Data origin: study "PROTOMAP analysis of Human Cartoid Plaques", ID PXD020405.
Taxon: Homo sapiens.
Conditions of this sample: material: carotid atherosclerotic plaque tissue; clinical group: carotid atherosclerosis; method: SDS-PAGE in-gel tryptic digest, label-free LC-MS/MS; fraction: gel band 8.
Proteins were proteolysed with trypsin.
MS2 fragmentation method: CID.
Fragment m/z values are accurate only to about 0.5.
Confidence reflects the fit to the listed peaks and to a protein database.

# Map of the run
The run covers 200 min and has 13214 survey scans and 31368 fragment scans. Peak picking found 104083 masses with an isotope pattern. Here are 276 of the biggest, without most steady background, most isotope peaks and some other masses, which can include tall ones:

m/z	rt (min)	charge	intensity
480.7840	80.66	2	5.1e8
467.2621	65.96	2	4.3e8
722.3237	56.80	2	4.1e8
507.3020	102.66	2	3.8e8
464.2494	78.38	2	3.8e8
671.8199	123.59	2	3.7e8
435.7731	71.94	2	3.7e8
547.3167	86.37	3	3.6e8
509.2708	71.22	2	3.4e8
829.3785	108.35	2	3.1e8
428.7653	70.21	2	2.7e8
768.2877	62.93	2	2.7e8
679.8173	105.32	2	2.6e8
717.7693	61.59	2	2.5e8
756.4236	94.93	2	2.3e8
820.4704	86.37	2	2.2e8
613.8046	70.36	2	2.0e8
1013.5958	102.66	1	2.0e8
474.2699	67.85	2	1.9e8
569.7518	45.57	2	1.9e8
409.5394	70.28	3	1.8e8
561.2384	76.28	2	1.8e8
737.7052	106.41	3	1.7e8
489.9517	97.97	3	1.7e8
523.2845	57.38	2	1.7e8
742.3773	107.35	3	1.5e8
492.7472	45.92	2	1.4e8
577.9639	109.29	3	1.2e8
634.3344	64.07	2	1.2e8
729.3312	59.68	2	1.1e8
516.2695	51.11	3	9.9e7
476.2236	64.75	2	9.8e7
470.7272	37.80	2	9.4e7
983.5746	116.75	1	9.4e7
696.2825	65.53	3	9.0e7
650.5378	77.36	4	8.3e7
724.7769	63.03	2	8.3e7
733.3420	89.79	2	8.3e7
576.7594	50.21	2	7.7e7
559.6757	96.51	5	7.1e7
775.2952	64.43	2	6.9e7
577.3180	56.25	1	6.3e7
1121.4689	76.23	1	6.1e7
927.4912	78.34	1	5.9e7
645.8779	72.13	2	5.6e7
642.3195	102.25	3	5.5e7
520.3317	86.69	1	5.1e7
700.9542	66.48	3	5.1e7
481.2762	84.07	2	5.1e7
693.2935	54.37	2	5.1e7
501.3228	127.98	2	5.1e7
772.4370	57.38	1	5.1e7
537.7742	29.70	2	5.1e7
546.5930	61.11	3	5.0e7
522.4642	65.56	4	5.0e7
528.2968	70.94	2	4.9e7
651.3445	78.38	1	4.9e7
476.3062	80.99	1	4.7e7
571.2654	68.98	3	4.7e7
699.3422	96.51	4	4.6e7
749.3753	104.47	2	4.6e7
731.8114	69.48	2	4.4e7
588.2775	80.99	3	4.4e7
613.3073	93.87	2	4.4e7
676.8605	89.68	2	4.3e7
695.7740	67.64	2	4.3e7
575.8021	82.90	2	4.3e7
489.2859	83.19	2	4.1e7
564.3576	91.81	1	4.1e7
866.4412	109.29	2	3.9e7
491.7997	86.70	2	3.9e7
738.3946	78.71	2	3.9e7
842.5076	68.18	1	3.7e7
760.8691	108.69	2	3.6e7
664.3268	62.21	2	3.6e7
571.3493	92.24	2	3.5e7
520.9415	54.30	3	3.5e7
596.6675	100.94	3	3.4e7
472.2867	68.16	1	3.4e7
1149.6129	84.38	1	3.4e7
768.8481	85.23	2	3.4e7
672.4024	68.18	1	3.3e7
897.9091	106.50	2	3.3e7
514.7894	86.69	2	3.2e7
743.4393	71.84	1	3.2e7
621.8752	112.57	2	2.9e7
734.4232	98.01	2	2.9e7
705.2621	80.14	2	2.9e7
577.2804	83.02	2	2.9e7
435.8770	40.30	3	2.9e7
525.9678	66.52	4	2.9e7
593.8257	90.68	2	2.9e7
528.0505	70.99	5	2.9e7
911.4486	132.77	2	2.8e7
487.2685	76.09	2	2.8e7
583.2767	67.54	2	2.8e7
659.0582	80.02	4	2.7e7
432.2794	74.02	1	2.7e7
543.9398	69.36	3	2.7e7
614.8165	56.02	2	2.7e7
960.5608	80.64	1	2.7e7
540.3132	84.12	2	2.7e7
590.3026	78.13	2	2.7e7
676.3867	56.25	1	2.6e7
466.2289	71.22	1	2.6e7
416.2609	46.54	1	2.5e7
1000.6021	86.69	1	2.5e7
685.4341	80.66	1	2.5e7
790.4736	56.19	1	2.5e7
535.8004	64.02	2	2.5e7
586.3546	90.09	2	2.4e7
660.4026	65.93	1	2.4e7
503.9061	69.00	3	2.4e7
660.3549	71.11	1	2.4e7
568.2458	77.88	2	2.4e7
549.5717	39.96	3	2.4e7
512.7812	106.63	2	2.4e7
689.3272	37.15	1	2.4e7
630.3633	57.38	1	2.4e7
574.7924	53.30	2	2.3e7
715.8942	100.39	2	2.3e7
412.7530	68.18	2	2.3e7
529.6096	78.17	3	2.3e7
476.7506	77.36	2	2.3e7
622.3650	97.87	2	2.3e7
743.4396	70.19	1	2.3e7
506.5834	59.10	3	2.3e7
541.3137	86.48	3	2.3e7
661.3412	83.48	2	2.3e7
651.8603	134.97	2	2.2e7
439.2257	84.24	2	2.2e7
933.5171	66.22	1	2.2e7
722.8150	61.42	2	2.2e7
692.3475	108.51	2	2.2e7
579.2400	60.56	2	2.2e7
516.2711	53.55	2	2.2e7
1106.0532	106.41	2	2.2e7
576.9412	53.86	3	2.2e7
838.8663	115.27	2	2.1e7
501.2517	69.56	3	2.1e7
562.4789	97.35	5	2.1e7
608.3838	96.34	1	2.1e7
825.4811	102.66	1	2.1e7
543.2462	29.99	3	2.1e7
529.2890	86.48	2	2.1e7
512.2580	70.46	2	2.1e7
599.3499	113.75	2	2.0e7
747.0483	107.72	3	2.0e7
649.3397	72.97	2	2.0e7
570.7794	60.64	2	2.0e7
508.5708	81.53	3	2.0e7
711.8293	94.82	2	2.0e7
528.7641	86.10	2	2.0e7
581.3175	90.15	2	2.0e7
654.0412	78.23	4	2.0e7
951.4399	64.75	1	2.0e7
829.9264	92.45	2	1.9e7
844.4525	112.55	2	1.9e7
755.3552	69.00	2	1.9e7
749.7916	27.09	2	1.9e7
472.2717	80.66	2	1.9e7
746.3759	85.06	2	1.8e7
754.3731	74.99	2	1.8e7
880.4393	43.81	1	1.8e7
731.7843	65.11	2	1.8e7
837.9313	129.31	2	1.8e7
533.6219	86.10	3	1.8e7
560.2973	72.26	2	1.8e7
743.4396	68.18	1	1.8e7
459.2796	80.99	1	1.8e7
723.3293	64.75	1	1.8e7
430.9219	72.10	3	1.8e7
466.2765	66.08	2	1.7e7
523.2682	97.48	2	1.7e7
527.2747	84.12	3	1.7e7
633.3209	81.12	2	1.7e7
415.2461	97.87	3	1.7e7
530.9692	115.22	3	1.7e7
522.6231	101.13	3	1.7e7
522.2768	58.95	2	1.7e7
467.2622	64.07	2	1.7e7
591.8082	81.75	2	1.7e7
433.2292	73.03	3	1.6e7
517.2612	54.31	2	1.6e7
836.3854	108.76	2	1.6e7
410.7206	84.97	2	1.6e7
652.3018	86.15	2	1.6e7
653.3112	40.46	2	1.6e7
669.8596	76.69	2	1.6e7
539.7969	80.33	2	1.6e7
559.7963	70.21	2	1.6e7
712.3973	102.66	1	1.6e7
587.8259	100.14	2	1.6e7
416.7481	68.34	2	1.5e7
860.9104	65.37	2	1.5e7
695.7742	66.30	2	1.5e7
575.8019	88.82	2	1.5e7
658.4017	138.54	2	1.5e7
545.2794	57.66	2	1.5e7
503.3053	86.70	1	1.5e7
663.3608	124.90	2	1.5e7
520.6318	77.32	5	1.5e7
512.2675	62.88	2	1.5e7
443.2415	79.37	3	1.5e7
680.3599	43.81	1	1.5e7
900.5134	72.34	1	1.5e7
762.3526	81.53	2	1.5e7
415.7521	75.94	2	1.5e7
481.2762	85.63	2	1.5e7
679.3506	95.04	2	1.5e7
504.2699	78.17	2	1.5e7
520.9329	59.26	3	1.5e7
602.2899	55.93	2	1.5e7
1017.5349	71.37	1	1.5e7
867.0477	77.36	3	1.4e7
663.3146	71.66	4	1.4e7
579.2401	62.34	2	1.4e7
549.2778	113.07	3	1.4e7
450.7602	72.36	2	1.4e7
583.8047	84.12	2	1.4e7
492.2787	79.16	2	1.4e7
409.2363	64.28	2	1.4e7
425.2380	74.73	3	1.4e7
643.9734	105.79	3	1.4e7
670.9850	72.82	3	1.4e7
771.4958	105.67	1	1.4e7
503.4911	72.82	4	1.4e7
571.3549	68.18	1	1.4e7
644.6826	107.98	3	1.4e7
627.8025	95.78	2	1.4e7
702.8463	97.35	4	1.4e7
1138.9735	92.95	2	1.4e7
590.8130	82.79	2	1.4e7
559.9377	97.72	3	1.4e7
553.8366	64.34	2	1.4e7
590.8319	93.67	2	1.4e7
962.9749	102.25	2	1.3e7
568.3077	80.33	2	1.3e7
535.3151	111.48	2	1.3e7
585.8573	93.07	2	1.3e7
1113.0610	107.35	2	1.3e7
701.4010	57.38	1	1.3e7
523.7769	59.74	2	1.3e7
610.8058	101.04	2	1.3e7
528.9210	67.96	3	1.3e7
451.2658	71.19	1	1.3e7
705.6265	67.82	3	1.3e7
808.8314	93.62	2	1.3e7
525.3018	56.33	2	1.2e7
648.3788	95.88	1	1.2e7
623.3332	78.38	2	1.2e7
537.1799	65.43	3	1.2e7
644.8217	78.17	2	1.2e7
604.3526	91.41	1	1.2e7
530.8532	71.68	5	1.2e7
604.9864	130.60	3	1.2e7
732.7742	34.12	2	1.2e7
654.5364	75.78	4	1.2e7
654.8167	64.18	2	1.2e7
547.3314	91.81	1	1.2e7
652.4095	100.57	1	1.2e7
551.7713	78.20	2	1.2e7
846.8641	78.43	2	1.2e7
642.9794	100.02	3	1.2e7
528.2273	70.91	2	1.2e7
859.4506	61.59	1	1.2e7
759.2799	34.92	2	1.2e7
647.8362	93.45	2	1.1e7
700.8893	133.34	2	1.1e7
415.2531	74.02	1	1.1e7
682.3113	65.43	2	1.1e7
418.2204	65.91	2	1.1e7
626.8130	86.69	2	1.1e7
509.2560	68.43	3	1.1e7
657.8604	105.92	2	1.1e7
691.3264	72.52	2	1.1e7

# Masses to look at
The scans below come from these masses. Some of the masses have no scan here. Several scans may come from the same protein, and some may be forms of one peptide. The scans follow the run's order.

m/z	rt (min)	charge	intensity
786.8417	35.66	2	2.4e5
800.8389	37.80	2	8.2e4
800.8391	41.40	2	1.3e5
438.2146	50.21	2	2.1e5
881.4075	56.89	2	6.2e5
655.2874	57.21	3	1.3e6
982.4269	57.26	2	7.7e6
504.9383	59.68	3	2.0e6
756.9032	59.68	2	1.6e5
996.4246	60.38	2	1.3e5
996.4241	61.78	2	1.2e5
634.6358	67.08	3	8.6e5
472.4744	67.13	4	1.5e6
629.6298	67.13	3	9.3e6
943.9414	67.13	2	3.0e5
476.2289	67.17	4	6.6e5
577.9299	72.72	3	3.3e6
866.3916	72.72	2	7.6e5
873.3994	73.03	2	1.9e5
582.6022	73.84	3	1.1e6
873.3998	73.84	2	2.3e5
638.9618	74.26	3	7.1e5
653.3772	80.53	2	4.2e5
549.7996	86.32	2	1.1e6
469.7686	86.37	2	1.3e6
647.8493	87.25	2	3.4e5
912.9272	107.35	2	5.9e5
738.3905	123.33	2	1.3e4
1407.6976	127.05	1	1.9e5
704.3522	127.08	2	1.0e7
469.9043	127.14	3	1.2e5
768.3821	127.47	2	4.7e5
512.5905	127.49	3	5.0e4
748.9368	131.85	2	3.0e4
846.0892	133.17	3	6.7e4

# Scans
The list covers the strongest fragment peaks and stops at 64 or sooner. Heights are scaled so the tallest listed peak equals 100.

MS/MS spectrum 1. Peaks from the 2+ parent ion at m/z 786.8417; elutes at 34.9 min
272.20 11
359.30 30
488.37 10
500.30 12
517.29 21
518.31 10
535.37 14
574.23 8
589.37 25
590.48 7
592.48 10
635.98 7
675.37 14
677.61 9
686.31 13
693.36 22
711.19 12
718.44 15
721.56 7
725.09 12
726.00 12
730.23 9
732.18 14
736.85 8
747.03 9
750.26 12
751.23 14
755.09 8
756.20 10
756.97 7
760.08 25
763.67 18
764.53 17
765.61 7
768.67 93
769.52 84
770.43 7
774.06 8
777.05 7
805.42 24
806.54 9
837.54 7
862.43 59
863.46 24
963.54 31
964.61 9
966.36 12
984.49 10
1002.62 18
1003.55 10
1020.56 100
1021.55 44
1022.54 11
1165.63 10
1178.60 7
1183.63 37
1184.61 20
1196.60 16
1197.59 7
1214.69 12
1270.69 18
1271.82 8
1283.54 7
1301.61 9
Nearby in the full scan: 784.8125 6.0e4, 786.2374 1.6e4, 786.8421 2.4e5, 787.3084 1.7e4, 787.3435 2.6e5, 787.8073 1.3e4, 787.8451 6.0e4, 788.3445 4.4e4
Likeliest peptide: GGSTSYGTGSETESPR
Match confidence: 99%
Other possibilities: n/a
From: Fibrinogen alpha chain (FGA, P02671)
Annotation:
| m/z | ion |
|---|---|
| 272.20 | y2 +PR |
| 359.30 | y3 +S |
| 488.37 | y4 +E |
| 589.37 | y5 +T |
| 718.44 | y6 +E |
| 805.42 | y7 +S |
| 862.43 | y8 +G |
| 963.54 | y9 +T |
| 1020.56 | y10 +G |
| 1183.63 | y11 +Y |
| 592.48 | y11++ |
| 1270.69 | y12 +S |
| 635.98 | y12++ |
| 686.31 | y13++ +T |
| 984.49 | b11 |
| 1214.69 | b13 +TE |
| 1301.61 | b14 +S |
| 1165.63 | y11-H2O |
| 535.37 | b6-H2O |
| 693.36 | b8-H2O |
| 837.54 | b10-H2O |
| 1196.60 | b13-H2O |
| 1283.54 | b14-H2O |
| 590.48 | y5 13C |
| 806.54 | y7 13C |
| 863.46 | y8 13C |
| 964.61 | y9 13C |
| 1021.55 | y10 13C |
| 1184.61 | y11 13C |
| 1271.82 | y12 13C |

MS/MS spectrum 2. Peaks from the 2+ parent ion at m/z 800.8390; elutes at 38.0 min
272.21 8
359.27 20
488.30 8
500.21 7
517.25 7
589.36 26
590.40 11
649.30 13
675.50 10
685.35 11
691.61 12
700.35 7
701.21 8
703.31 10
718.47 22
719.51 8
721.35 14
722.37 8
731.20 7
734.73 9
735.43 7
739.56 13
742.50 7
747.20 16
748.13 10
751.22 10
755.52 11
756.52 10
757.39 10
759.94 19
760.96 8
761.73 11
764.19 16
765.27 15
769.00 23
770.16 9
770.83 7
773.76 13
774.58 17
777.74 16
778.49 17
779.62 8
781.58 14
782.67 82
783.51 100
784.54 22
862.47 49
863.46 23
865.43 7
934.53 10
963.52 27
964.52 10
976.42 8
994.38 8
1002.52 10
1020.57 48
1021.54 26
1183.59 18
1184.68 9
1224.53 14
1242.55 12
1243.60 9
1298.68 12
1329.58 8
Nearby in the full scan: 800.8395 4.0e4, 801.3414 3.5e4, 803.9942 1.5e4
Compared with scan 1, this peptide measures about 27.99 Da heavier. The peaks in common include scan 1's y3, y4, y5, y6, y8, y9, y10 and y11. Moved by the same mass: that scan's b13 to 1242.55, b14 to 1329.58, y12 to 1298.68.
Likeliest peptide: GGSTS(+27.99)YGTGSETESPR
Match confidence: 60%
Other possibilities: (+27.99)-GGSTSYGTGSETESPR, 15%; GGS(+27.99)TSYGTGSETESPR, 10%; GGST(+27.99)SYGTGSETESPR, 5%
Positional isomers that this scan does not fully resolve.
From: Fibrinogen alpha chain (FGA, P02671)
Annotation, taking the likeliest candidate:
| m/z | ion |
|---|---|
| 272.21 | y2 +PR |
| 359.27 | y3 +S |
| 488.30 | y4 +E |
| 589.36 | y5 +T |
| 718.47 | y6 +E |
| 862.47 | y8 +GS |
| 963.52 | y9 +T |
| 1020.57 | y10 +G |
| 1183.59 | y11 +Y |
| 1298.68 | y12 +S(+27.99) |
| 1242.55 | b13 |
| 1329.58 | b14 +S |
| 1002.52 | y10-H2O |
| 721.35 | b8-H2O |
| 865.43 | b10-H2O |
| 994.38 | b11-H2O |
| 1224.53 | b13-H2O |
| 590.40 | y5 13C |
| 719.51 | y6 13C |
| 722.37 | b8-H2O 13C |
| 863.46 | y8 13C |
| 964.52 | y9 13C |
| 1021.54 | y10 13C |
| 1184.68 | y11 13C |
| 1243.60 | b13 13C |

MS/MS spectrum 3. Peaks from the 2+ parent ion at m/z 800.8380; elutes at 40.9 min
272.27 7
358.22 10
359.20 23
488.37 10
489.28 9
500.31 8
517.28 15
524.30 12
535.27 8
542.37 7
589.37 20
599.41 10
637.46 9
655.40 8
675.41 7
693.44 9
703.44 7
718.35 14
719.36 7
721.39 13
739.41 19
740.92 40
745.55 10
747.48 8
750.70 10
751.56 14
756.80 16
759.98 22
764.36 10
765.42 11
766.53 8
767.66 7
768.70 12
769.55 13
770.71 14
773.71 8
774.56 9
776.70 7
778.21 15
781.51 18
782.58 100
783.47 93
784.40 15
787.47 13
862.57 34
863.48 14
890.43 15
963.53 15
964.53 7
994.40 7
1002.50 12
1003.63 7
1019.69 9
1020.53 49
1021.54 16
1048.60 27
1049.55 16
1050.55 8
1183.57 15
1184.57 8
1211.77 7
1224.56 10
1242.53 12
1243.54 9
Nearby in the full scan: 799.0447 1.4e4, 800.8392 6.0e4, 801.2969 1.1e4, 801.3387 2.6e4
Likeliest peptide: (+27.99)-GGSTSYGTGSETESPR
Match confidence: 35%
Other possibilities: GGSTS(+27.99)YGTGSETESPR, 20%; GGS(+27.99)TSYGTGSETESPR, 20%; GGST(+27.99)SYGTGSETESPR, 5%
Positional isomers that this scan does not fully resolve.
From: Fibrinogen alpha chain (FGA, P02671)
Annotation, taking the likeliest candidate:
| m/z | ion |
|---|---|
| 272.27 | y2 +PR |
| 359.20 | y3 +S |
| 488.37 | y4 +E |
| 589.37 | y5 +T |
| 718.35 | y6 +E |
| 862.57 | y8 +GS |
| 963.53 | y9 +T |
| 1020.53 | y10 +G |
| 1183.57 | y11 +Y |
| 739.41 | b8 |
| 1242.53 | b13 |
| 1002.50 | y10-H2O |
| 721.39 | b8-H2O |
| 994.40 | b11-H2O |
| 1224.56 | b13-H2O |
| 719.36 | y6 13C |
| 863.48 | y8 13C |
| 964.53 | y9 13C |
| 1003.63 | y10-H2O 13C |
| 1021.54 | y10 13C |
| 1184.57 | y11 13C |
| 1243.54 | b13 13C |

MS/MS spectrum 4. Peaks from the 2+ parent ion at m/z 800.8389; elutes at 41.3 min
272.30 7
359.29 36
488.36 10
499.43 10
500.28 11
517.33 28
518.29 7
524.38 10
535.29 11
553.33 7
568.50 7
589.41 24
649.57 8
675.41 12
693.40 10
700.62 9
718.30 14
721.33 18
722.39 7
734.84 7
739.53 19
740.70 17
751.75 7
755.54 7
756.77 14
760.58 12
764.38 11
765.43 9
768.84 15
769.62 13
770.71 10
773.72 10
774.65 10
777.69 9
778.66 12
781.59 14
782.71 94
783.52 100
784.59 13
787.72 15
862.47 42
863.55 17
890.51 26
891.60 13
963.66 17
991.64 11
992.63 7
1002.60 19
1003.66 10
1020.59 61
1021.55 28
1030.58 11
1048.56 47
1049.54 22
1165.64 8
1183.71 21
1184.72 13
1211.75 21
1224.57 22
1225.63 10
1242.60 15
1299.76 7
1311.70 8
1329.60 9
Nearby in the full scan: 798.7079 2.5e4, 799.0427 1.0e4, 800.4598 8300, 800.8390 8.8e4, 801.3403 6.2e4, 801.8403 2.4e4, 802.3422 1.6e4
Likeliest peptide: unassigned

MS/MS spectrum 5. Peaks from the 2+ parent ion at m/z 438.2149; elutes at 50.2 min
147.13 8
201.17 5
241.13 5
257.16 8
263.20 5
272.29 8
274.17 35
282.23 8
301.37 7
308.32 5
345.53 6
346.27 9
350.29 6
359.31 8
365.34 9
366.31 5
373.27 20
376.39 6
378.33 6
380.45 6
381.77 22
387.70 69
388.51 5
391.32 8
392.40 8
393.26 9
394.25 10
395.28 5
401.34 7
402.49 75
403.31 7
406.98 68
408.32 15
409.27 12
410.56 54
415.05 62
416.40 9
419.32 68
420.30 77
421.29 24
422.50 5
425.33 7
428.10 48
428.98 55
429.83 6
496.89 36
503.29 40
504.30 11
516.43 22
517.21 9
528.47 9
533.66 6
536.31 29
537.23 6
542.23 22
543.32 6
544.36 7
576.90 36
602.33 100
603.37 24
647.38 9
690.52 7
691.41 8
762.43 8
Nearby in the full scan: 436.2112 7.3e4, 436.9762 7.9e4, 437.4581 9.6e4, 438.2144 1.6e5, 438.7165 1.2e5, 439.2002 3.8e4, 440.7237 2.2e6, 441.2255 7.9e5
Likeliest peptide: IC(+57.02)VGC(+71.04)PR
Match confidence: 70%
Other possibilities: something else, 30%
From: Kininogen-1 (KNG1, P01042), if the peptide is right
Annotation:
| m/z | ion |
|---|---|
| 272.29 | y2 +PR |
| 503.29 | y4 +GC(+71.04) |
| 602.33 | y5 +V |
| 762.43 | y6 +C(+57.02) |
| 381.77 | y6++ |
| 274.17 | b2 +IC(+57.02) |
| 373.27 | b3 +V |
| 428.98 | p-H2O++ |
| 504.30 | y4 13C |
| 603.37 | y5 13C |

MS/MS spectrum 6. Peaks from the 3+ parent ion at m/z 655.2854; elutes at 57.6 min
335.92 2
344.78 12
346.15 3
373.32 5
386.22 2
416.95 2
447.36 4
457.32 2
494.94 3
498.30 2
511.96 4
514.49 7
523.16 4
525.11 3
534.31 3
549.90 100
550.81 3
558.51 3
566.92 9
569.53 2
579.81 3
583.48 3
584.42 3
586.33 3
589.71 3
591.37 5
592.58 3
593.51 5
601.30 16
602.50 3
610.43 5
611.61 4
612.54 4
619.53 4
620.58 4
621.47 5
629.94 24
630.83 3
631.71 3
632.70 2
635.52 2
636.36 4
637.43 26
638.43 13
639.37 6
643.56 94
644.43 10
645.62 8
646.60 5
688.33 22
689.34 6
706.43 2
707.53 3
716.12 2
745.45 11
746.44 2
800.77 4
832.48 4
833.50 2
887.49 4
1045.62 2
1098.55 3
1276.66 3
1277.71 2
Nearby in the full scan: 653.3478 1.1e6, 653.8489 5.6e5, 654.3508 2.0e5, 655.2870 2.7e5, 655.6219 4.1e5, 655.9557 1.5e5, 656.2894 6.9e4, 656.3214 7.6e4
Likeliest peptide: NPSSAGSWNSGSSGPGSTGNR
Match confidence: 99%
Other possibilities: n/a
From: Fibrinogen alpha chain (FGA, P02671)
Annotation:
| m/z | ion |
|---|---|
| 447.36 | y4 |
| 534.31 | y5 +S |
| 591.37 | y6 +G |
| 688.33 | y7 +P |
| 344.78 | y7++ |
| 745.45 | y8 +G |
| 832.48 | y9 +S |
| 386.22 | b4 |
| 457.32 | b5 +A |
| 601.30 | b7 +GS |
| 494.94 | b10++ +WNS |
| 566.92 | b12++ +GS |
| 610.43 | b13++ +S |
| 1276.66 | b14 +G |
| 629.94 | b14-H2O++ |
| 689.34 | y7 13C |
| 746.44 | y8 13C |
| 1277.71 | b14 13C |

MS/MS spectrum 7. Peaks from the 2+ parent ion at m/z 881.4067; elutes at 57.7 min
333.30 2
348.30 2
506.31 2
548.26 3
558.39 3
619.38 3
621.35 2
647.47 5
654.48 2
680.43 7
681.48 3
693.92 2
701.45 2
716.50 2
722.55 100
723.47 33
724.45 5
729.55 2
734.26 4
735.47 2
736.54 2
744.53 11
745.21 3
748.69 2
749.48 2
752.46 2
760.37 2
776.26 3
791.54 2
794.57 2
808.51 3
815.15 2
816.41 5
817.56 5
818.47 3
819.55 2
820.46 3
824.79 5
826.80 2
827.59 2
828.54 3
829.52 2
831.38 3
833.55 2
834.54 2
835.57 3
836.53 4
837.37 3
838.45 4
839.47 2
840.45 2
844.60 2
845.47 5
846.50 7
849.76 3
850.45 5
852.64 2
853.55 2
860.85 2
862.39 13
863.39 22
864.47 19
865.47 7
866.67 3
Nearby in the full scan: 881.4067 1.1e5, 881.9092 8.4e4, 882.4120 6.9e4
Likeliest peptide: unassigned

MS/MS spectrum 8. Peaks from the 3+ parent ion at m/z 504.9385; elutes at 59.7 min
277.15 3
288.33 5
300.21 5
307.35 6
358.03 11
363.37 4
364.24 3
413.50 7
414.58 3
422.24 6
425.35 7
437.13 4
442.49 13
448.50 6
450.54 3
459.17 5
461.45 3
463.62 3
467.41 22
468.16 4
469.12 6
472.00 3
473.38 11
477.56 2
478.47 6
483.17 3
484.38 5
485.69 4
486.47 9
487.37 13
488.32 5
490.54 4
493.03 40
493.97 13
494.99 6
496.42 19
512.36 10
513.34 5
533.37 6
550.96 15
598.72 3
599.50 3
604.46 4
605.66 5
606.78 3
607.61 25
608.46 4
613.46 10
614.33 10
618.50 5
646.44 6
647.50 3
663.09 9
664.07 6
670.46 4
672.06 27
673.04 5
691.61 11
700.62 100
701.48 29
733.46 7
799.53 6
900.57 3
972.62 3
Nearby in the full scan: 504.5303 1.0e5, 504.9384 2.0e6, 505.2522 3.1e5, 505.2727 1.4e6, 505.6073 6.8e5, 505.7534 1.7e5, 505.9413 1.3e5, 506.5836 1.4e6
Likeliest peptide: IGEIKEETTSHLR
Match confidence: 99%
Other possibilities: n/a
From: a variant or close relative of Kininogen-1 (KNG1, P01042)
Annotation:
| m/z | ion |
|---|---|
| 288.33 | y2 +LR |
| 425.35 | y3 +H |
| 512.36 | y4 +S |
| 613.46 | y5 +T |
| 358.03 | y6++ +T |
| 972.62 | y8 +EE |
| 550.96 | y9++ +K |
| 607.61 | y10++ +I |
| 672.06 | y11++ +E |
| 700.62 | y12++ +G |
| 467.41 | y12+++ |
| 300.21 | b3 +IGE |
| 670.46 | b6 +IKE |
| 799.53 | b7 +E |
| 900.57 | b8 +T |
| 663.09 | y11-H2O++ |
| 691.61 | y12-H2O++ |

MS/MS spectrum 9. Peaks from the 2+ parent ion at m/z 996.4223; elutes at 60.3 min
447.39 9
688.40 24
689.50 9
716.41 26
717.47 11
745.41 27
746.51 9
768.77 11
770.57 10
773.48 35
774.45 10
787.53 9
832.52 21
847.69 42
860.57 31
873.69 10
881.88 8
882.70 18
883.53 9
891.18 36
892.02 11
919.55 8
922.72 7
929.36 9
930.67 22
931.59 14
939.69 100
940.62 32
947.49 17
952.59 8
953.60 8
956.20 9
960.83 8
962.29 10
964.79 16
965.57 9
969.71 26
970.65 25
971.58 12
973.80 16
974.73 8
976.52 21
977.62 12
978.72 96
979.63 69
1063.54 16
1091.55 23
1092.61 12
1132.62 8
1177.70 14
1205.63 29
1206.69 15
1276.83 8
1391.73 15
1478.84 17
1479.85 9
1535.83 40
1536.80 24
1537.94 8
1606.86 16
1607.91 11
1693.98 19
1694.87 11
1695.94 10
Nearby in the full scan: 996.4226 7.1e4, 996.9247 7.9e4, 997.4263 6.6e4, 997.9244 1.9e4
Likeliest peptide: NPSSAGSWNSGSSGPGS(+27.99)TGNR
Match confidence: 40%
Other possibilities: NPSSAGSWNSGSS(+27.99)GPGSTGNR, 25%; NPSSAGSWNSGS(+27.99)SGPGSTGNR, 10%; NPSSAGSWNS(+27.99)GSSGPGSTGNR, 5%; something else, 20%
Positional isomers that this scan does not fully resolve.
From: Fibrinogen alpha chain (FGA, P02671), if the peptide is right
Annotation, taking the likeliest candidate:
| m/z | ion |
|---|---|
| 447.39 | y4 |
| 716.41 | y7 +PGS(+27.99) |
| 773.48 | y8 +G |
| 860.57 | y9 +S |
| 947.49 | y10 +S |
| 1091.55 | y12 +SG |
| 1205.63 | y13 +N |
| 1391.73 | y14 +W |
| 1478.84 | y15 +S |
| 1535.83 | y16 +G |
| 768.77 | y16++ |
| 1606.86 | y17 +A |
| 1693.98 | y18 +S |
| 847.69 | y18++ |
| 891.18 | y19++ +S |
| 939.69 | y20++ +P |
| 787.53 | b8 |
| 1132.62 | b12 |
| 1276.83 | b14 +SG |
| 881.88 | y19-H2O++ |
| 770.57 | b8-NH3 |
| 930.67 | y20-H2O++ or y10-NH3 |
| 717.47 | y7 13C |
| 774.45 | y8 13C |
| 1092.61 | y12 13C |
| 1206.69 | y13 13C |
| 1479.85 | y15 13C |
| 1536.80 | y16 13C |
| 1607.91 | y17 13C |
| 1694.87 | y18 13C |

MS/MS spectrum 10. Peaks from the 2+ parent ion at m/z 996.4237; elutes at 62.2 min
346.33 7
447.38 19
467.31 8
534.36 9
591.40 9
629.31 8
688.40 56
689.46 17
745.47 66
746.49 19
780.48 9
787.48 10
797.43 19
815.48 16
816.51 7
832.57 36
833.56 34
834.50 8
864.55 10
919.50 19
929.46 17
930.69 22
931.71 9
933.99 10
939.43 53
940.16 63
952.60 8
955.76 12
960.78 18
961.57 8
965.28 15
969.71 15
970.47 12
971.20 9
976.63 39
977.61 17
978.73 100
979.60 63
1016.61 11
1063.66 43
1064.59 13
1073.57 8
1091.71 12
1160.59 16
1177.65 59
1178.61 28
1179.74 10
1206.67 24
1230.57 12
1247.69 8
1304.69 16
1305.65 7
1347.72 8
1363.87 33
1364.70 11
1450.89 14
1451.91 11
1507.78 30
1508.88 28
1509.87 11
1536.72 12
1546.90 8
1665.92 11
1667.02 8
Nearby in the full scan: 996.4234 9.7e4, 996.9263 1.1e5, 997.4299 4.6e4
Likeliest peptide: NPS(+27.99)SAGSWNSGSSGPGSTGNR
Match confidence: 50%
Other possibilities: (+27.99)-NPSSAGSWNSGSSGPGSTGNR, 20%; NPSS(+27.99)AGSWNSGSSGPGSTGNR, 15%
Positional isomers that this scan does not fully resolve.
From: Fibrinogen alpha chain (FGA, P02671)
Annotation, taking the likeliest candidate:
| m/z | ion |
|---|---|
| 346.33 | y3 +GNR |
| 447.38 | y4 +T |
| 534.36 | y5 +S |
| 591.40 | y6 +G |
| 688.40 | y7 +P |
| 745.47 | y8 +G |
| 832.57 | y9 +S |
| 919.50 | y10 +S |
| 976.63 | y11 +G |
| 1063.66 | y12 +S |
| 1177.65 | y13 +N |
| 1363.87 | y14 +W |
| 1450.89 | y15 +S |
| 1507.78 | y16 +G |
| 1665.92 | y18 +SA |
| 939.43 | y20++ +PS(+27.99) |
| 629.31 | b7 |
| 815.48 | b8 +W |
| 929.46 | b9 +N |
| 1016.61 | b10 +S |
| 1073.57 | b11 +G |
| 1160.59 | b12 +S |
| 1247.69 | b13 +S |
| 1304.69 | b14 +G |
| 930.69 | y20-H2O++ |
| 467.31 | b5-H2O |
| 797.43 | b8-H2O |
| 1230.57 | b13-NH3 |
| 787.48 | a8 |
| 689.46 | y7 13C |
| 746.49 | y8 13C |
| 816.51 | b8 13C |
| 977.61 | y11 13C |
| 1064.59 | y12 13C |
| 1178.61 | y13 13C |
| 1305.65 | b14 13C |
| 1364.70 | y14 13C |
| 1451.91 | y15 13C |
| 1508.88 | y16 13C |
| 1667.02 | y18 13C |

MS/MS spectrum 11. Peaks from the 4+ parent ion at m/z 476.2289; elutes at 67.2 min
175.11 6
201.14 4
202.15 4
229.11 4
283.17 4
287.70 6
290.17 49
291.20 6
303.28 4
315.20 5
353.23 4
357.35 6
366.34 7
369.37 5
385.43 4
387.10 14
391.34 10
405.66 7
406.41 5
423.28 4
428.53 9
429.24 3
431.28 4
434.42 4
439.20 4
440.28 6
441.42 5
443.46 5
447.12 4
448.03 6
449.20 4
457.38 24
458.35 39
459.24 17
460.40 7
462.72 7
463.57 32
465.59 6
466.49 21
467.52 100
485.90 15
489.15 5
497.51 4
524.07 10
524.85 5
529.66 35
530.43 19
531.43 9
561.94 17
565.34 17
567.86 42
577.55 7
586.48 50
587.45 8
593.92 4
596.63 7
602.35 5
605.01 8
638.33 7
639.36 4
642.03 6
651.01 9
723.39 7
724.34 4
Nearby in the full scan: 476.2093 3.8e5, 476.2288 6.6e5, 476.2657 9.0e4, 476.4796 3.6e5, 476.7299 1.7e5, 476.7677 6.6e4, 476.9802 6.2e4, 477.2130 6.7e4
Likeliest peptide: NSLC(+71.04)IENSC(+57.02)IAAHDKR
Match confidence: 90%
Other possibilities: n/a
From: Transforming growth factor-beta-induced protein ig-h3 (TGFBI, Q15582)
Annotation:
| m/z | ion |
|---|---|
| 175.11 | y1 +R |
| 303.28 | y2 +K |
| 485.90 | y8++ |
| 529.66 | y9++ +S |
| 586.48 | y10++ +N |
| 391.34 | y10+++ |
| 651.01 | y11++ +E |
| 567.86 | y14+++ +LC(+71.04)I |
| 202.15 | b2 +NS |
| 315.20 | b3 +L |
| 489.15 | b4 +C(+71.04) |
| 602.35 | b5 +I |

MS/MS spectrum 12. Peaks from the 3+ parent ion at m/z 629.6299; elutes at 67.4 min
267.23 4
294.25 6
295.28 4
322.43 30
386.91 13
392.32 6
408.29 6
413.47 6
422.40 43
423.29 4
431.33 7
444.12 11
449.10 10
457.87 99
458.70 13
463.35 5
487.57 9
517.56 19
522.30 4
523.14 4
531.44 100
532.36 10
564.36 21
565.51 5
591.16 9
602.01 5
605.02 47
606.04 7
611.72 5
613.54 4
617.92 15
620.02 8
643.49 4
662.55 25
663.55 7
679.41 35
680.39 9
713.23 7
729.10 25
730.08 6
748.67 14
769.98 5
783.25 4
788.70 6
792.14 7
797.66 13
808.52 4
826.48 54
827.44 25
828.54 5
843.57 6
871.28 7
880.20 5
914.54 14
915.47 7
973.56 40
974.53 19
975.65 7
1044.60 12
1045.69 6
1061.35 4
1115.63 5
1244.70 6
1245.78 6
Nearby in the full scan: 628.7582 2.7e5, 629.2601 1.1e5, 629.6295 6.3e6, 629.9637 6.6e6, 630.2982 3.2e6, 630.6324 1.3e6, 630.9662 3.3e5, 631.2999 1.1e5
Likeliest peptide: HRHPDEAAFFDTASTGK
Match confidence: 99%
Other possibilities: n/a
From: Fibrinogen alpha chain (FGA, P02671)
Annotation:
| m/z | ion |
|---|---|
| 392.32 | y4 |
| 463.35 | y5 +A |
| 564.36 | y6 +T |
| 679.41 | y7 +D |
| 826.48 | y8 +F |
| 973.56 | y9 +F |
| 487.57 | y9++ |
| 1044.60 | y10 +A |
| 1115.63 | y11 +A |
| 1244.70 | y12 +E |
| 729.10 | y14++ +PD |
| 797.66 | y15++ +H |
| 294.25 | b2 +HR |
| 431.33 | b3 +H |
| 643.49 | b5 +PD |
| 322.43 | b5++ |
| 386.91 | b6++ +E |
| 843.57 | b7 +A |
| 422.40 | b7++ |
| 914.54 | b8 +A |
| 457.87 | b8++ |
| 531.44 | b9++ +F |
| 605.02 | b10++ +F |
| 662.55 | b11++ +D |
| 748.67 | b13++ +TA |
| 792.14 | b14++ +S |
| 565.51 | y6 13C |
| 827.44 | y8 13C |
| 915.47 | b8 13C |
| 974.53 | y9 13C |
| 1045.69 | y10 13C |

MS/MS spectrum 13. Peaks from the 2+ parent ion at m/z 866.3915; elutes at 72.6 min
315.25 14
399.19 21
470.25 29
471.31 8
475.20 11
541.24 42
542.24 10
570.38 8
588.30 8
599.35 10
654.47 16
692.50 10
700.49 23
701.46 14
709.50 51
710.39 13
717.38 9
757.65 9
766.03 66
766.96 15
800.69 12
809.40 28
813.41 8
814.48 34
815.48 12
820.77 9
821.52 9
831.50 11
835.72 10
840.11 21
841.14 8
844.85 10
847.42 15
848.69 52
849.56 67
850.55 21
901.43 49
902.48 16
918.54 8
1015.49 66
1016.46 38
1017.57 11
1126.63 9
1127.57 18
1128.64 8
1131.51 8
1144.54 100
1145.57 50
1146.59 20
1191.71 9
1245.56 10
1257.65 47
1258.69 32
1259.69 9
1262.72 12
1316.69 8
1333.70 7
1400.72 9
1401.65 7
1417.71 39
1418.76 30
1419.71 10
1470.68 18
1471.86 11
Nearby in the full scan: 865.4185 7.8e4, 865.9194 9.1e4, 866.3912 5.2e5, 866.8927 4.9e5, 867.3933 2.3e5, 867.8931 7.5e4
Likeliest peptide: NSLC(+57.02)IENSC(+57.02)IAAHDK
Match confidence: 99%
Other possibilities: n/a
From: Transforming growth factor-beta-induced protein ig-h3 (TGFBI, Q15582)
Annotation:
| m/z | ion |
|---|---|
| 399.19 | y3 +HDK |
| 470.25 | y4 +A |
| 541.24 | y5 +A |
| 654.47 | y6 +I |
| 814.48 | y7 +C(+57.02) |
| 901.43 | y8 +S |
| 1015.49 | y9 +N |
| 1144.54 | y10 +E |
| 1257.65 | y11 +I |
| 1417.71 | y12 +C(+57.02) |
| 709.50 | y12++ |
| 766.03 | y13++ +L |
| 809.40 | y14++ +S |
| 315.25 | b3 +NSL |
| 475.20 | b4 +C(+57.02) |
| 588.30 | b5 +I |
| 717.38 | b6 +E |
| 831.50 | b7 +N |
| 918.54 | b8 +S |
| 1262.72 | b11 +C(+57.02)IA |
| 1333.70 | b12 +A |
| 1470.68 | b13 +H |
| 570.38 | b5-H2O |
| 813.41 | b7-H2O |
| 1245.56 | b11-NH3 |
| 1316.69 | b12-NH3 |
| 471.31 | y4 13C |
| 542.24 | y5 13C |
| 815.48 | y7 13C |
| 902.48 | y8 13C |
| 1016.46 | y9 13C |
| 1145.57 | y10 13C |
| 1258.69 | y11 13C |
| 1418.76 | y12 13C |
| 1471.86 | b13 13C |

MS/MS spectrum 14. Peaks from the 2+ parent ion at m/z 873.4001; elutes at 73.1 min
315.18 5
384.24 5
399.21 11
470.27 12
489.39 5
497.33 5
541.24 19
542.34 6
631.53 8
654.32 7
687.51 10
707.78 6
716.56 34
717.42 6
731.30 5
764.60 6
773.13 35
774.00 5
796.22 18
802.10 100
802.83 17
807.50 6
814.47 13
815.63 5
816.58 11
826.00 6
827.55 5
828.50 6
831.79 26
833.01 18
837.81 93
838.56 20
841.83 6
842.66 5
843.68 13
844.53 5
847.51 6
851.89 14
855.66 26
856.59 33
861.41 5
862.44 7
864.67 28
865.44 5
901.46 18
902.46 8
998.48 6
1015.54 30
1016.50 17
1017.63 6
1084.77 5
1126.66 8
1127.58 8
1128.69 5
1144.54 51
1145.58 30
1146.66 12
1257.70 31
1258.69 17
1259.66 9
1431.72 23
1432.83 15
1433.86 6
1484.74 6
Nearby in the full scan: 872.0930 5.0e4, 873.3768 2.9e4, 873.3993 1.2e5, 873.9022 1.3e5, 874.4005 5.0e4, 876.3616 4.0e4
Compared with scan 13, this peptide measures about 14.02 Da heavier. The peaks in common include that scan's y4, y5, y6, y7, y8, y9, y10 and y11. Shifted by that mass, divided by the ion's charge: scan 13's b4 to 489.39, b6 to 731.30, b13 to 1484.74, y12 to 1431.72, y12++ to 716.56.
Likeliest peptide: NSLC(+71.04)IENSC(+57.02)IAAHDK
Match confidence: 90%
Other possibilities: n/a
From: Transforming growth factor-beta-induced protein ig-h3 (TGFBI, Q15582)
Annotation:
| m/z | ion |
|---|---|
| 399.21 | y3 +HDK |
| 470.27 | y4 +A |
| 541.24 | y5 +A |
| 654.32 | y6 +I |
| 814.47 | y7 +C(+57.02) |
| 901.46 | y8 +S |
| 1015.54 | y9 +N |
| 1144.54 | y10 +E |
| 1257.70 | y11 +I |
| 1431.72 | y12 +C(+71.04) |
| 716.56 | y12++ |
| 773.13 | y13++ +L |
| 816.58 | y14++ +S |
| 315.18 | b3 +NSL |
| 489.39 | b4 +C(+71.04) |
| 731.30 | b6 +IE |
| 1484.74 | b13 |
| 998.48 | y9-NH3 |
| 1126.66 | y10-H2O |
| 1127.58 | y10-NH3 |
| 807.50 | y14-H2O++ |
| 827.55 | b7-H2O |
| 828.50 | b7-NH3 |
| 864.67 | p-H2O++ |
| 542.34 | y5 13C |
| 815.63 | y7 13C |
| 902.46 | y8 13C |
| 1016.50 | y9 13C |
| 1128.69 | y10-NH3 13C |
| 1145.58 | y10 13C |
| 1258.69 | y11 13C |
| 1432.83 | y12 13C |

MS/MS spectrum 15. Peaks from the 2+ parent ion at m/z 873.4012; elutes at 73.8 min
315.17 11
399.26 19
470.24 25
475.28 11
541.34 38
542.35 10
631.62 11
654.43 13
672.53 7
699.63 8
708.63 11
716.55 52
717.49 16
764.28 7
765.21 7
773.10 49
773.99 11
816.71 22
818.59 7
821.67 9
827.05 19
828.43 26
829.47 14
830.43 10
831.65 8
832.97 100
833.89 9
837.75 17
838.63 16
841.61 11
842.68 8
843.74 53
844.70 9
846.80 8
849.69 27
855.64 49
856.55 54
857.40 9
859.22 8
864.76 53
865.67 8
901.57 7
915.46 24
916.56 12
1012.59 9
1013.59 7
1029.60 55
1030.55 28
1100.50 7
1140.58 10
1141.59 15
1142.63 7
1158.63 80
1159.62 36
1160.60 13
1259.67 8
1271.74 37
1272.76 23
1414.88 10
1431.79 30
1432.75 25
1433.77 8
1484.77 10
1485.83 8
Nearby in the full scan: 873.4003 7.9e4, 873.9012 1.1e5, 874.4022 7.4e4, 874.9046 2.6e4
The same precursor as scan 14. A modification may sit on another residue here, which would move the fragments between the two sites. The peaks in common include that scan's y3, y4, y5, y6, y12, y12++, y13++ and y14++.
Likeliest peptide: NSLC(+57.02)IENSC(+71.04)IAAHDK
Match confidence: 90%
Other possibilities: n/a
From: Transforming growth factor-beta-induced protein ig-h3 (TGFBI, Q15582)
Annotation:
| m/z | ion |
|---|---|
| 399.26 | y3 +HDK |
| 470.24 | y4 +A |
| 541.34 | y5 +A |
| 654.43 | y6 +I |
| 828.43 | y7 +C(+71.04) |
| 915.46 | y8 +S |
| 1029.60 | y9 +N |
| 1158.63 | y10 +E |
| 1271.74 | y11 +I |
| 1431.79 | y12 +C(+57.02) |
| 716.55 | y12++ |
| 773.10 | y13++ +L |
| 816.71 | y14++ +S |
| 315.17 | b3 +NSL |
| 475.28 | b4 +C(+57.02) |
| 1484.77 | b13 |
| 1012.59 | y9-NH3 |
| 1140.58 | y10-H2O |
| 1141.59 | y10-NH3 |
| 699.63 | b6-H2O |
| 901.57 | b8-NH3 |
| 1259.67 | b11-NH3 |
| 864.76 | p-H2O++ |
| 542.35 | y5 13C |
| 829.47 | y7 13C |
| 916.56 | y8 13C |
| 1013.59 | y9-NH3 13C |
| 1030.55 | y9 13C |
| 1142.63 | y10-NH3 13C |
| 1159.62 | y10 13C |
| 1272.76 | y11 13C |
| 1432.75 | y12 13C |
| 1485.83 | b13 13C |

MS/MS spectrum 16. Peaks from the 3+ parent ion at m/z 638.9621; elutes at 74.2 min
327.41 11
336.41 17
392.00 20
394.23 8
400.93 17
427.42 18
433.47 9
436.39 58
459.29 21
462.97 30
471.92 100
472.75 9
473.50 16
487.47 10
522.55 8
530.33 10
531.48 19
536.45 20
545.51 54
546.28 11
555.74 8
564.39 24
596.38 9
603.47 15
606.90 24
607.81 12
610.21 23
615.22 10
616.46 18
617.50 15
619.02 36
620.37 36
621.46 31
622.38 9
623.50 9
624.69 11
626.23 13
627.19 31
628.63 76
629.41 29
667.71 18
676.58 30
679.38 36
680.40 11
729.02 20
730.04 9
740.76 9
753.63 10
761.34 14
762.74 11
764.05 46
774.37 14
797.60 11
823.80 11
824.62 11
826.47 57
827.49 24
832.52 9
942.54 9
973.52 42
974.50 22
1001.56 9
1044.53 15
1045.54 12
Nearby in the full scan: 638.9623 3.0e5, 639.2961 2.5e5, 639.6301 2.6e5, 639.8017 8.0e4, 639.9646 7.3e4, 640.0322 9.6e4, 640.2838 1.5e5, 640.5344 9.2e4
Compared with scan 12, the neutral mass is about 28.00 Da heavier. The peaks in common include scan 12's y6, y7, y8, y9, y9++, y10, y14++ and y15++. Shifted by that mass, divided by the ion's charge: scan 12's b3 to 459.29, b5++ to 336.41, b6++ to 400.93, b7++ to 436.39, b8 to 942.54.
Likeliest peptide: (+27.99)-HRHPDEAAFFDTASTGK
Match confidence: 75%
Other possibilities: something else, 25%
From: Fibrinogen alpha chain (FGA, P02671), if the peptide is right
Annotation:
| m/z | ion |
|---|---|
| 564.39 | y6 |
| 679.38 | y7 +D |
| 826.47 | y8 +F |
| 973.52 | y9 +F |
| 487.47 | y9++ |
| 1044.53 | y10 +A |
| 522.55 | y10++ |
| 729.02 | y14++ |
| 797.60 | y15++ +H |
| 459.29 | b3 +(+27.99)-HRH |
| 336.41 | b5++ +PD |
| 400.93 | b6++ +E |
| 436.39 | b7++ +A |
| 942.54 | b8 +A |
| 471.92 | b8++ |
| 545.51 | b9++ +F |
| 619.02 | b10++ +F |
| 676.58 | b11++ +D |
| 462.97 | b8-H2O++ |
| 536.45 | b9-H2O++ |
| 827.49 | y8 13C |
| 974.50 | y9 13C |
| 1045.54 | y10 13C |

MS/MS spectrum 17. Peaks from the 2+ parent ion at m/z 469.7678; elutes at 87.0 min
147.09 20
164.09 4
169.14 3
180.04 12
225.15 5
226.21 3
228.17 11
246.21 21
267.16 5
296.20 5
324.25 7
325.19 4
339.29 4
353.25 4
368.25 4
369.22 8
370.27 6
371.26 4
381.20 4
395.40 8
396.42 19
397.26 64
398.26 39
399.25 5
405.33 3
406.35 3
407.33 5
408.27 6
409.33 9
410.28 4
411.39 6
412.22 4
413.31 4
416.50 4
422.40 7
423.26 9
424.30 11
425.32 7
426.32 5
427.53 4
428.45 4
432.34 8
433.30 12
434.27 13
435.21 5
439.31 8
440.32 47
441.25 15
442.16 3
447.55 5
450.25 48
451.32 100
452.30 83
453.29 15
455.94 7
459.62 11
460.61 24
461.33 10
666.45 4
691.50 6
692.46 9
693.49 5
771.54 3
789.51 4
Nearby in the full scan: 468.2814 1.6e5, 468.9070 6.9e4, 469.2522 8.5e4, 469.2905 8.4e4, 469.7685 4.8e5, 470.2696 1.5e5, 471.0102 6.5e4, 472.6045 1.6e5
Likeliest peptide: KPKPEDPK
Match confidence: 35%
Other possibilities: something else, 65%
From: Lysine-specific demethylase 4B (KDM4B, O94953), if the peptide is right
Annotation:
| m/z | ion |
|---|---|
| 147.09 | y1 +K |
| 451.32 | b4 |
| 433.30 | b4-H2O |
| 434.27 | b4-NH3 |
| 423.26 | a4 |
| 460.61 | p-H2O++ |
| 435.21 | b4-NH3 13C |

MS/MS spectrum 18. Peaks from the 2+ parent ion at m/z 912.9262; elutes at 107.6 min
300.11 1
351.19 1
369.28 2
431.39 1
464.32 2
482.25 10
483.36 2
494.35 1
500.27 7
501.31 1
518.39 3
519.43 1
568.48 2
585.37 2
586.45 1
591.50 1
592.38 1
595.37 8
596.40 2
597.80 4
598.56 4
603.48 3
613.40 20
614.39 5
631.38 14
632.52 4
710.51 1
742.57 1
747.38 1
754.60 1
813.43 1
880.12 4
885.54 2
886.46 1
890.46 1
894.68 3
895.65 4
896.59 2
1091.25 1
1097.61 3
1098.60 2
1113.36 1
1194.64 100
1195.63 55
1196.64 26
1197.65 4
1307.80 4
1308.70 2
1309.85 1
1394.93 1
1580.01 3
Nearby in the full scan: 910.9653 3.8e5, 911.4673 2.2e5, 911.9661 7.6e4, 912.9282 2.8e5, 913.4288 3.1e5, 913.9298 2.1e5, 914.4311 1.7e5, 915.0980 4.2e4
Likeliest peptide: ISETSLPPDMYE(+14.02)C(+57.02)LR
Match confidence: 80%
Other possibilities: ISETSLPPDMYEC(+57.02)LR(+14.02), 10%
Positional isomers that this scan does not fully resolve.
From: Lumican (LUM, P51884)
Annotation, taking the likeliest candidate:
| m/z | ion |
|---|---|
| 885.54 | y6 |
| 1097.61 | y8 +PD |
| 1194.64 | y9 +P |
| 597.80 | y9++ |
| 1307.80 | y10 +L |
| 518.39 | b5 |
| 631.38 | b6 +L |
| 500.27 | b5-H2O |
| 613.40 | b6-H2O |
| 710.51 | b7-H2O |
| 603.48 | a6 |
| 501.31 | b5-H2O 13C |
| 519.43 | b5 13C |
| 632.52 | b6 13C |
| 886.46 | y6 13C |
| 1098.60 | y8 13C |
| 1195.63 | y9 13C |
| 1308.70 | y10 13C |

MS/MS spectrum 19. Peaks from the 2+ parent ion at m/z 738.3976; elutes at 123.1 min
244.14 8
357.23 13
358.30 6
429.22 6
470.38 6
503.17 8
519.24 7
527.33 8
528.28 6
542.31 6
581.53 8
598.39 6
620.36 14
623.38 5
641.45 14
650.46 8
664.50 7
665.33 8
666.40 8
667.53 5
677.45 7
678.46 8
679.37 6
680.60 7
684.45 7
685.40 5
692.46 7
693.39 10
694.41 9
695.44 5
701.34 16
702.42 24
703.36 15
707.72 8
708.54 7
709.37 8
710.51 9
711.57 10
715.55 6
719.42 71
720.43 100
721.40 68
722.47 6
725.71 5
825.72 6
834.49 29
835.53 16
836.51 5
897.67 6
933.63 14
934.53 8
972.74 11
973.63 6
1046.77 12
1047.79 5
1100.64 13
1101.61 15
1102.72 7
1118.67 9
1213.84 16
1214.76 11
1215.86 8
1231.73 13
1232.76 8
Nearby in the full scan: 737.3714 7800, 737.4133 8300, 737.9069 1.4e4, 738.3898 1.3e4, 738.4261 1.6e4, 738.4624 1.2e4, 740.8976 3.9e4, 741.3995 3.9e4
Likeliest peptide: N(+0.98)M(+15.99)LQFNLQILPK
Match confidence: 55%
Other possibilities: NM(+15.99)LQFN(+0.98)LQILPK, 20%; NM(+15.99)LQFNLQILPK with an M+1 precursor, 20%
From: Eukaryotic translation initiation factor 3 subunit D (EIF3D, O15371)
Annotation, taking the likeliest candidate:
| m/z | ion |
|---|---|
| 244.14 | y2 +PK |
| 357.23 | y3 +L |
| 470.38 | y4 +I |
| 598.39 | y5 +Q |
| 711.57 | y6 +L |
| 825.72 | y7 +N |
| 972.74 | y8 +F |
| 1100.64 | y9 +Q |
| 1213.84 | y10 +L |
| 581.53 | y5-NH3 |
| 1101.61 | b9-H2O |
| 623.38 | a5 |
| 973.63 | y8 13C |

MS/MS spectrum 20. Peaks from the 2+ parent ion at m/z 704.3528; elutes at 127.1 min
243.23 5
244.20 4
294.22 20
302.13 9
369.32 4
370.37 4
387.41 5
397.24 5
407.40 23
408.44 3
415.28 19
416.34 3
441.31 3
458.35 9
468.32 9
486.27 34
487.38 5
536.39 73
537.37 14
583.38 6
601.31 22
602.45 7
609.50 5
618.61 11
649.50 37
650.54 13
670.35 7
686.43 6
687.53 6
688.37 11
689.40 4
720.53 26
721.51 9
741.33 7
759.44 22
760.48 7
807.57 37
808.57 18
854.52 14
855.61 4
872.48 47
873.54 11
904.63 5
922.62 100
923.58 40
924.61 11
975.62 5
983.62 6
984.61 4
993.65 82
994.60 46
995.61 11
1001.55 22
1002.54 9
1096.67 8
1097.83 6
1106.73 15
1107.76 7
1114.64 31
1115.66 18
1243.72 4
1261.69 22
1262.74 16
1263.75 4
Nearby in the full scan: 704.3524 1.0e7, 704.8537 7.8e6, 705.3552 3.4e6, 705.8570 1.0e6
Likeliest peptide: GDELADSALEIFK
Match confidence: 99%
Other possibilities: n/a
From: Transforming growth factor-beta-induced protein ig-h3 (TGFBI, Q15582)
Annotation:
| m/z | ion |
|---|---|
| 294.22 | y2 +FK |
| 407.40 | y3 +I |
| 536.39 | y4 +E |
| 649.50 | y5 +L |
| 720.53 | y6 +A |
| 807.57 | y7 +S |
| 922.62 | y8 +D |
| 993.65 | y9 +A |
| 1106.73 | y10 +L |
| 618.61 | y11++ +E |
| 302.13 | b3 +GDE |
| 415.28 | b4 +L |
| 486.27 | b5 +A |
| 601.31 | b6 +D |
| 688.37 | b7 +S |
| 759.44 | b8 +A |
| 872.48 | b9 +L |
| 1001.55 | b10 +E |
| 1114.64 | b11 +I |
| 1261.69 | b12 +F |
| 904.63 | y8-H2O |
| 975.62 | y9-H2O |
| 609.50 | y11-H2O++ |
| 397.24 | b4-H2O |
| 468.32 | b5-H2O |
| 583.38 | b6-H2O |
| 670.35 | b7-H2O |
| 741.33 | b8-H2O |
| 854.52 | b9-H2O |
| 983.62 | b10-H2O |
| 1096.67 | b11-H2O |
| 1243.72 | b12-H2O |
| 387.41 | a4 |
| 458.35 | a5 |
| 408.44 | y3 13C |
| 416.34 | b4 13C |
| 487.38 | b5 13C |
| 537.37 | y4 13C |
| 602.45 | b6 13C |
| 650.54 | y5 13C |
| 689.40 | b7 13C |
| 721.51 | y6 13C |
| 760.48 | b8 13C |
| 808.57 | y7 13C |
| 855.61 | b9-H2O 13C |
| 873.54 | b9 13C |
| 923.58 | y8 13C |
| 984.61 | b10-H2O 13C |
| 994.60 | y9 13C |
| 1002.54 | b10 13C |
| 1097.83 | b11-H2O 13C |
| 1107.76 | y10 13C |
| 1115.66 | b11 13C |
| 1262.74 | b12 13C |

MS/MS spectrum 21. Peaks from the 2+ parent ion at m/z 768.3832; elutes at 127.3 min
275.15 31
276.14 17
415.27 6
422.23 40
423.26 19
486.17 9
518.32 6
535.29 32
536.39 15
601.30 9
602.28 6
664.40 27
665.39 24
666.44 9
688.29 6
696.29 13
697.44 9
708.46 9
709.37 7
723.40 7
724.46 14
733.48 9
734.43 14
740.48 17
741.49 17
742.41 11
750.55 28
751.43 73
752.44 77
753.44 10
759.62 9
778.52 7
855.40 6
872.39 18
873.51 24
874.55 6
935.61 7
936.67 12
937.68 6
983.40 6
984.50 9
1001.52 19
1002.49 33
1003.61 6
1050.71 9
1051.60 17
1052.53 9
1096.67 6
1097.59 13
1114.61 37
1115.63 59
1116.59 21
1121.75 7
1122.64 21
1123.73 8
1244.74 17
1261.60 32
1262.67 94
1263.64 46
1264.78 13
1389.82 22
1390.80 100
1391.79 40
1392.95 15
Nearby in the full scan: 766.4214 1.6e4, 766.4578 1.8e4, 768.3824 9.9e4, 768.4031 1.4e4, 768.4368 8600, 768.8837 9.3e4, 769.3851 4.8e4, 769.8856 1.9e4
Relative to scan 20, this peptide measures about 128.06 Da heavier. The peaks in common include that scan's b4, b5, b6, b7, b9, b10, b11 and b12. Moved by the same mass: scan 20's y2 to 422.23 (y3 here), y3 to 535.29 (y4 here), y4 to 664.40 (y5 here), y7 to 935.61 (y8 here), y9 to 1121.75 (y10 here).
Likeliest peptide: GDELADSALEIFKQ
Match confidence: 99%
Other possibilities: n/a
From: Transforming growth factor-beta-induced protein ig-h3 (TGFBI, Q15582)
Annotation:
| m/z | ion |
|---|---|
| 275.15 | y2 +KQ |
| 422.23 | y3 +F |
| 535.29 | y4 +I |
| 664.40 | y5 +E |
| 935.61 | y8 +SAL |
| 1121.75 | y10 +AD |
| 415.27 | b4 |
| 486.17 | b5 +A |
| 601.30 | b6 +D |
| 688.29 | b7 +S |
| 872.39 | b9 +AL |
| 1001.52 | b10 +E |
| 1114.61 | b11 +I |
| 1261.60 | b12 +F |
| 1389.82 | b13 +K |
| 518.32 | y4-NH3 |
| 855.40 | b9-NH3 |
| 983.40 | b10-H2O |
| 1096.67 | b11-H2O |
| 759.62 | p-H2O++ |

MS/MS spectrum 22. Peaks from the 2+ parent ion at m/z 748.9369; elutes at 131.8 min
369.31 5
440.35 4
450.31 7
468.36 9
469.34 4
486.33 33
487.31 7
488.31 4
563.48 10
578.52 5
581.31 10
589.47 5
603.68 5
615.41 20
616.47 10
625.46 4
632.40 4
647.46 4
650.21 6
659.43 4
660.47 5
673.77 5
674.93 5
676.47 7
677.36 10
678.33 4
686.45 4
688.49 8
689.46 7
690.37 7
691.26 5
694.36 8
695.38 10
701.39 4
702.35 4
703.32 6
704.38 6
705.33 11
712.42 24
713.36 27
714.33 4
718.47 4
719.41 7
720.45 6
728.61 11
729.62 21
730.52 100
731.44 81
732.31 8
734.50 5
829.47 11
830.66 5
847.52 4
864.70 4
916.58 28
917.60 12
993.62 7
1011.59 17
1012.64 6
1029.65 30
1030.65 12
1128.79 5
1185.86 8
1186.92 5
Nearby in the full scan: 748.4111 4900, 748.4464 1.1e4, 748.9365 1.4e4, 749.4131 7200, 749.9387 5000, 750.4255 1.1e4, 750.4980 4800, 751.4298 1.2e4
Likeliest peptide: TPLGVLSTLEPLTR
Match confidence: 99%
Other possibilities: n/a
From: Ras and Rab interactor-like protein (RINL, Q6ZS11)
Annotation:
| m/z | ion |
|---|---|
| 486.33 | y4 |
| 615.41 | y5 +E |
| 728.61 | y6 +L |
| 829.47 | y7 +T |
| 916.58 | y8 +S |
| 1029.65 | y9 +L |
| 1128.79 | y10 +V |
| 1185.86 | y11 +G |
| 369.31 | b4 |
| 468.36 | b5 +V |
| 581.31 | b6 +L |
| 1011.59 | b10 |
| 450.31 | b5-H2O |
| 563.48 | b6-H2O |
| 993.62 | b10-H2O |
| 440.35 | a5 |
| 487.31 | y4 13C |
| 616.47 | y5 13C |
| 830.66 | y7 13C |
| 917.60 | y8 13C |
| 1030.65 | y9 13C |
| 1186.92 | y11 13C |

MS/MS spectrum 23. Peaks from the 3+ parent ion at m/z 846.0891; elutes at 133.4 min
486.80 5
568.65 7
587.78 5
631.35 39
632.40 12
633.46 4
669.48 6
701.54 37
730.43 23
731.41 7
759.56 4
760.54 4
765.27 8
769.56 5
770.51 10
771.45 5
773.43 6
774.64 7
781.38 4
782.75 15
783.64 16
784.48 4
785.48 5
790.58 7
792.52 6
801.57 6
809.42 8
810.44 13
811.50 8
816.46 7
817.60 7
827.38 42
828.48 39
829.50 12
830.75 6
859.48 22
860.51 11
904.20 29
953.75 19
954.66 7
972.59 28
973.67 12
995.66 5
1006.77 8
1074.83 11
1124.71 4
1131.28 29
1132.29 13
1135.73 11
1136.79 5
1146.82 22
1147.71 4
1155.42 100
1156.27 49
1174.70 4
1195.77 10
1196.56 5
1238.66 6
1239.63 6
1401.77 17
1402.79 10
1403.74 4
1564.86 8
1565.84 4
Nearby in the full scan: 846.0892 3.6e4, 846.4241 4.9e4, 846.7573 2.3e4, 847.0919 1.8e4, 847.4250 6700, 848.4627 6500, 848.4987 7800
Likeliest peptide: NIPTVNENLENYYLEVNQLEK
Match confidence: 99%
Other possibilities: n/a
From: Lumican (LUM, P51884)
Annotation:
| m/z | ion |
|---|---|
| 631.35 | y5 |
| 730.43 | y6 +V |
| 859.48 | y7 +E |
| 972.59 | y8 +L |
| 486.80 | y8++ |
| 1135.73 | y9 +Y |
| 1006.77 | y16++ |
| 1155.42 | y19++ +PTV |
| 995.66 | b9 |
| 1124.71 | b10 +E |
| 1238.66 | b11 +N |
| 1401.77 | b12 +Y |
| 701.54 | b12++ |
| 1564.86 | b13 +Y |
| 782.75 | b13++ |
| 904.20 | b15++ +LE |
| 953.75 | b16++ +V |
| 1074.83 | b18++ +NQ |
| 1131.28 | b19++ +L |
| 1195.77 | b20++ +E |
| 632.40 | y5 13C |
| 731.41 | y6 13C |
| 860.51 | y7 13C |
| 973.67 | y8 13C |
| 1136.79 | y9 13C |
| 1239.63 | b11 13C |
| 1402.79 | b12 13C |
| 1565.84 | b13 13C |

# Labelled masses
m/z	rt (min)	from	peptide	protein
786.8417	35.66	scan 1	GGSTSYGTGSETESPR	FGA
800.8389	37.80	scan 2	GGSTS(+27.99)YGTGSETESPR (site uncertain)	FGA
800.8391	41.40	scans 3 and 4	(+27.99)-GGSTSYGTGSETESPR (site uncertain)	FGA
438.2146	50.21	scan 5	IC(+57.02)VGC(+71.04)PR (uncertain)	KNG1, if the peptide is right
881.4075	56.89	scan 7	unlabelled	-
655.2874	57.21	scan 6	NPSSAGSWNSGSSGPGSTGNR	FGA
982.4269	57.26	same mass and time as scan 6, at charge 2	NPSSAGSWNSGSSGPGSTGNR	FGA
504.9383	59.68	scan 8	IGEIKEETTSHLR	a variant or close relative of KNG1
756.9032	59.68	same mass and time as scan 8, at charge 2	IGEIKEETTSHLR	a variant or close relative of KNG1
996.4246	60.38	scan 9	NPSSAGSWNSGSSGPGS(+27.99)TGNR (only a guess)	FGA, if the peptide is right
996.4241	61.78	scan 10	NPS(+27.99)SAGSWNSGSSGPGSTGNR (site uncertain)	FGA
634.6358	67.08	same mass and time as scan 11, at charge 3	NSLC(+71.04)IENSC(+57.02)IAAHDKR	TGFBI
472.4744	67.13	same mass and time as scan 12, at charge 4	HRHPDEAAFFDTASTGK	FGA
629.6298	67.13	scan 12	HRHPDEAAFFDTASTGK	FGA
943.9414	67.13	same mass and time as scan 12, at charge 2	HRHPDEAAFFDTASTGK	FGA
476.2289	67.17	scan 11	NSLC(+71.04)IENSC(+57.02)IAAHDKR	TGFBI
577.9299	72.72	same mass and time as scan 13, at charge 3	NSLC(+57.02)IENSC(+57.02)IAAHDK	TGFBI
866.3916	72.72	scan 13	NSLC(+57.02)IENSC(+57.02)IAAHDK	TGFBI
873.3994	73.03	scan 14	NSLC(+71.04)IENSC(+57.02)IAAHDK	TGFBI
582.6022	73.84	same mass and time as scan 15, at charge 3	NSLC(+57.02)IENSC(+71.04)IAAHDK	TGFBI
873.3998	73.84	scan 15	NSLC(+57.02)IENSC(+71.04)IAAHDK	TGFBI
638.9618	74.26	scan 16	(+27.99)-HRHPDEAAFFDTASTGK (uncertain)	FGA, if the peptide is right
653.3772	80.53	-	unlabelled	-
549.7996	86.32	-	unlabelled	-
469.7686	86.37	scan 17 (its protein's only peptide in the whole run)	KPKPEDPK (only a guess)	KDM4B, if the peptide is right (rests on one peptide)
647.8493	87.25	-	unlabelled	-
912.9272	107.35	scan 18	ISETSLPPDMYE(+14.02)C(+57.02)LR (site uncertain)	LUM
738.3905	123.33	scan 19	N(+0.98)M(+15.99)LQFNLQILPK (modification uncertain)	EIF3D
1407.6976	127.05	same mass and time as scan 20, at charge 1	GDELADSALEIFK	TGFBI
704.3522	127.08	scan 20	GDELADSALEIFK	TGFBI
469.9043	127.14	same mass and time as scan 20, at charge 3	GDELADSALEIFK	TGFBI
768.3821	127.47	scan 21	GDELADSALEIFKQ	TGFBI
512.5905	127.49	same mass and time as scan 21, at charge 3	GDELADSALEIFKQ	TGFBI
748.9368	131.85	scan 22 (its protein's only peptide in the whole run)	TPLGVLSTLEPLTR	RINL (rests on one peptide)
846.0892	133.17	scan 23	NIPTVNENLENYYLEVNQLEK	LUM

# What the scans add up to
- Scans 1, 2, 3, 6, 10 and 12: 3 peptides of Fibrinogen alpha chain (FGA, P02671). These scans cover residues 272-308 and 511-527 of its 866 residues. Scans 9 and 16 may belong here too.
- Scans 11, 13, 14, 15, 20 and 21: 4 peptides of Transforming growth factor-beta-induced protein ig-h3 (TGFBI, Q15582). These scans cover residues 470-485 and 643-656 of its 683 residues.
- Scans 18 and 23: 2 peptides of Lumican (LUM, P51884). These scans cover residues 268-288 and 316-330 of its 338 residues.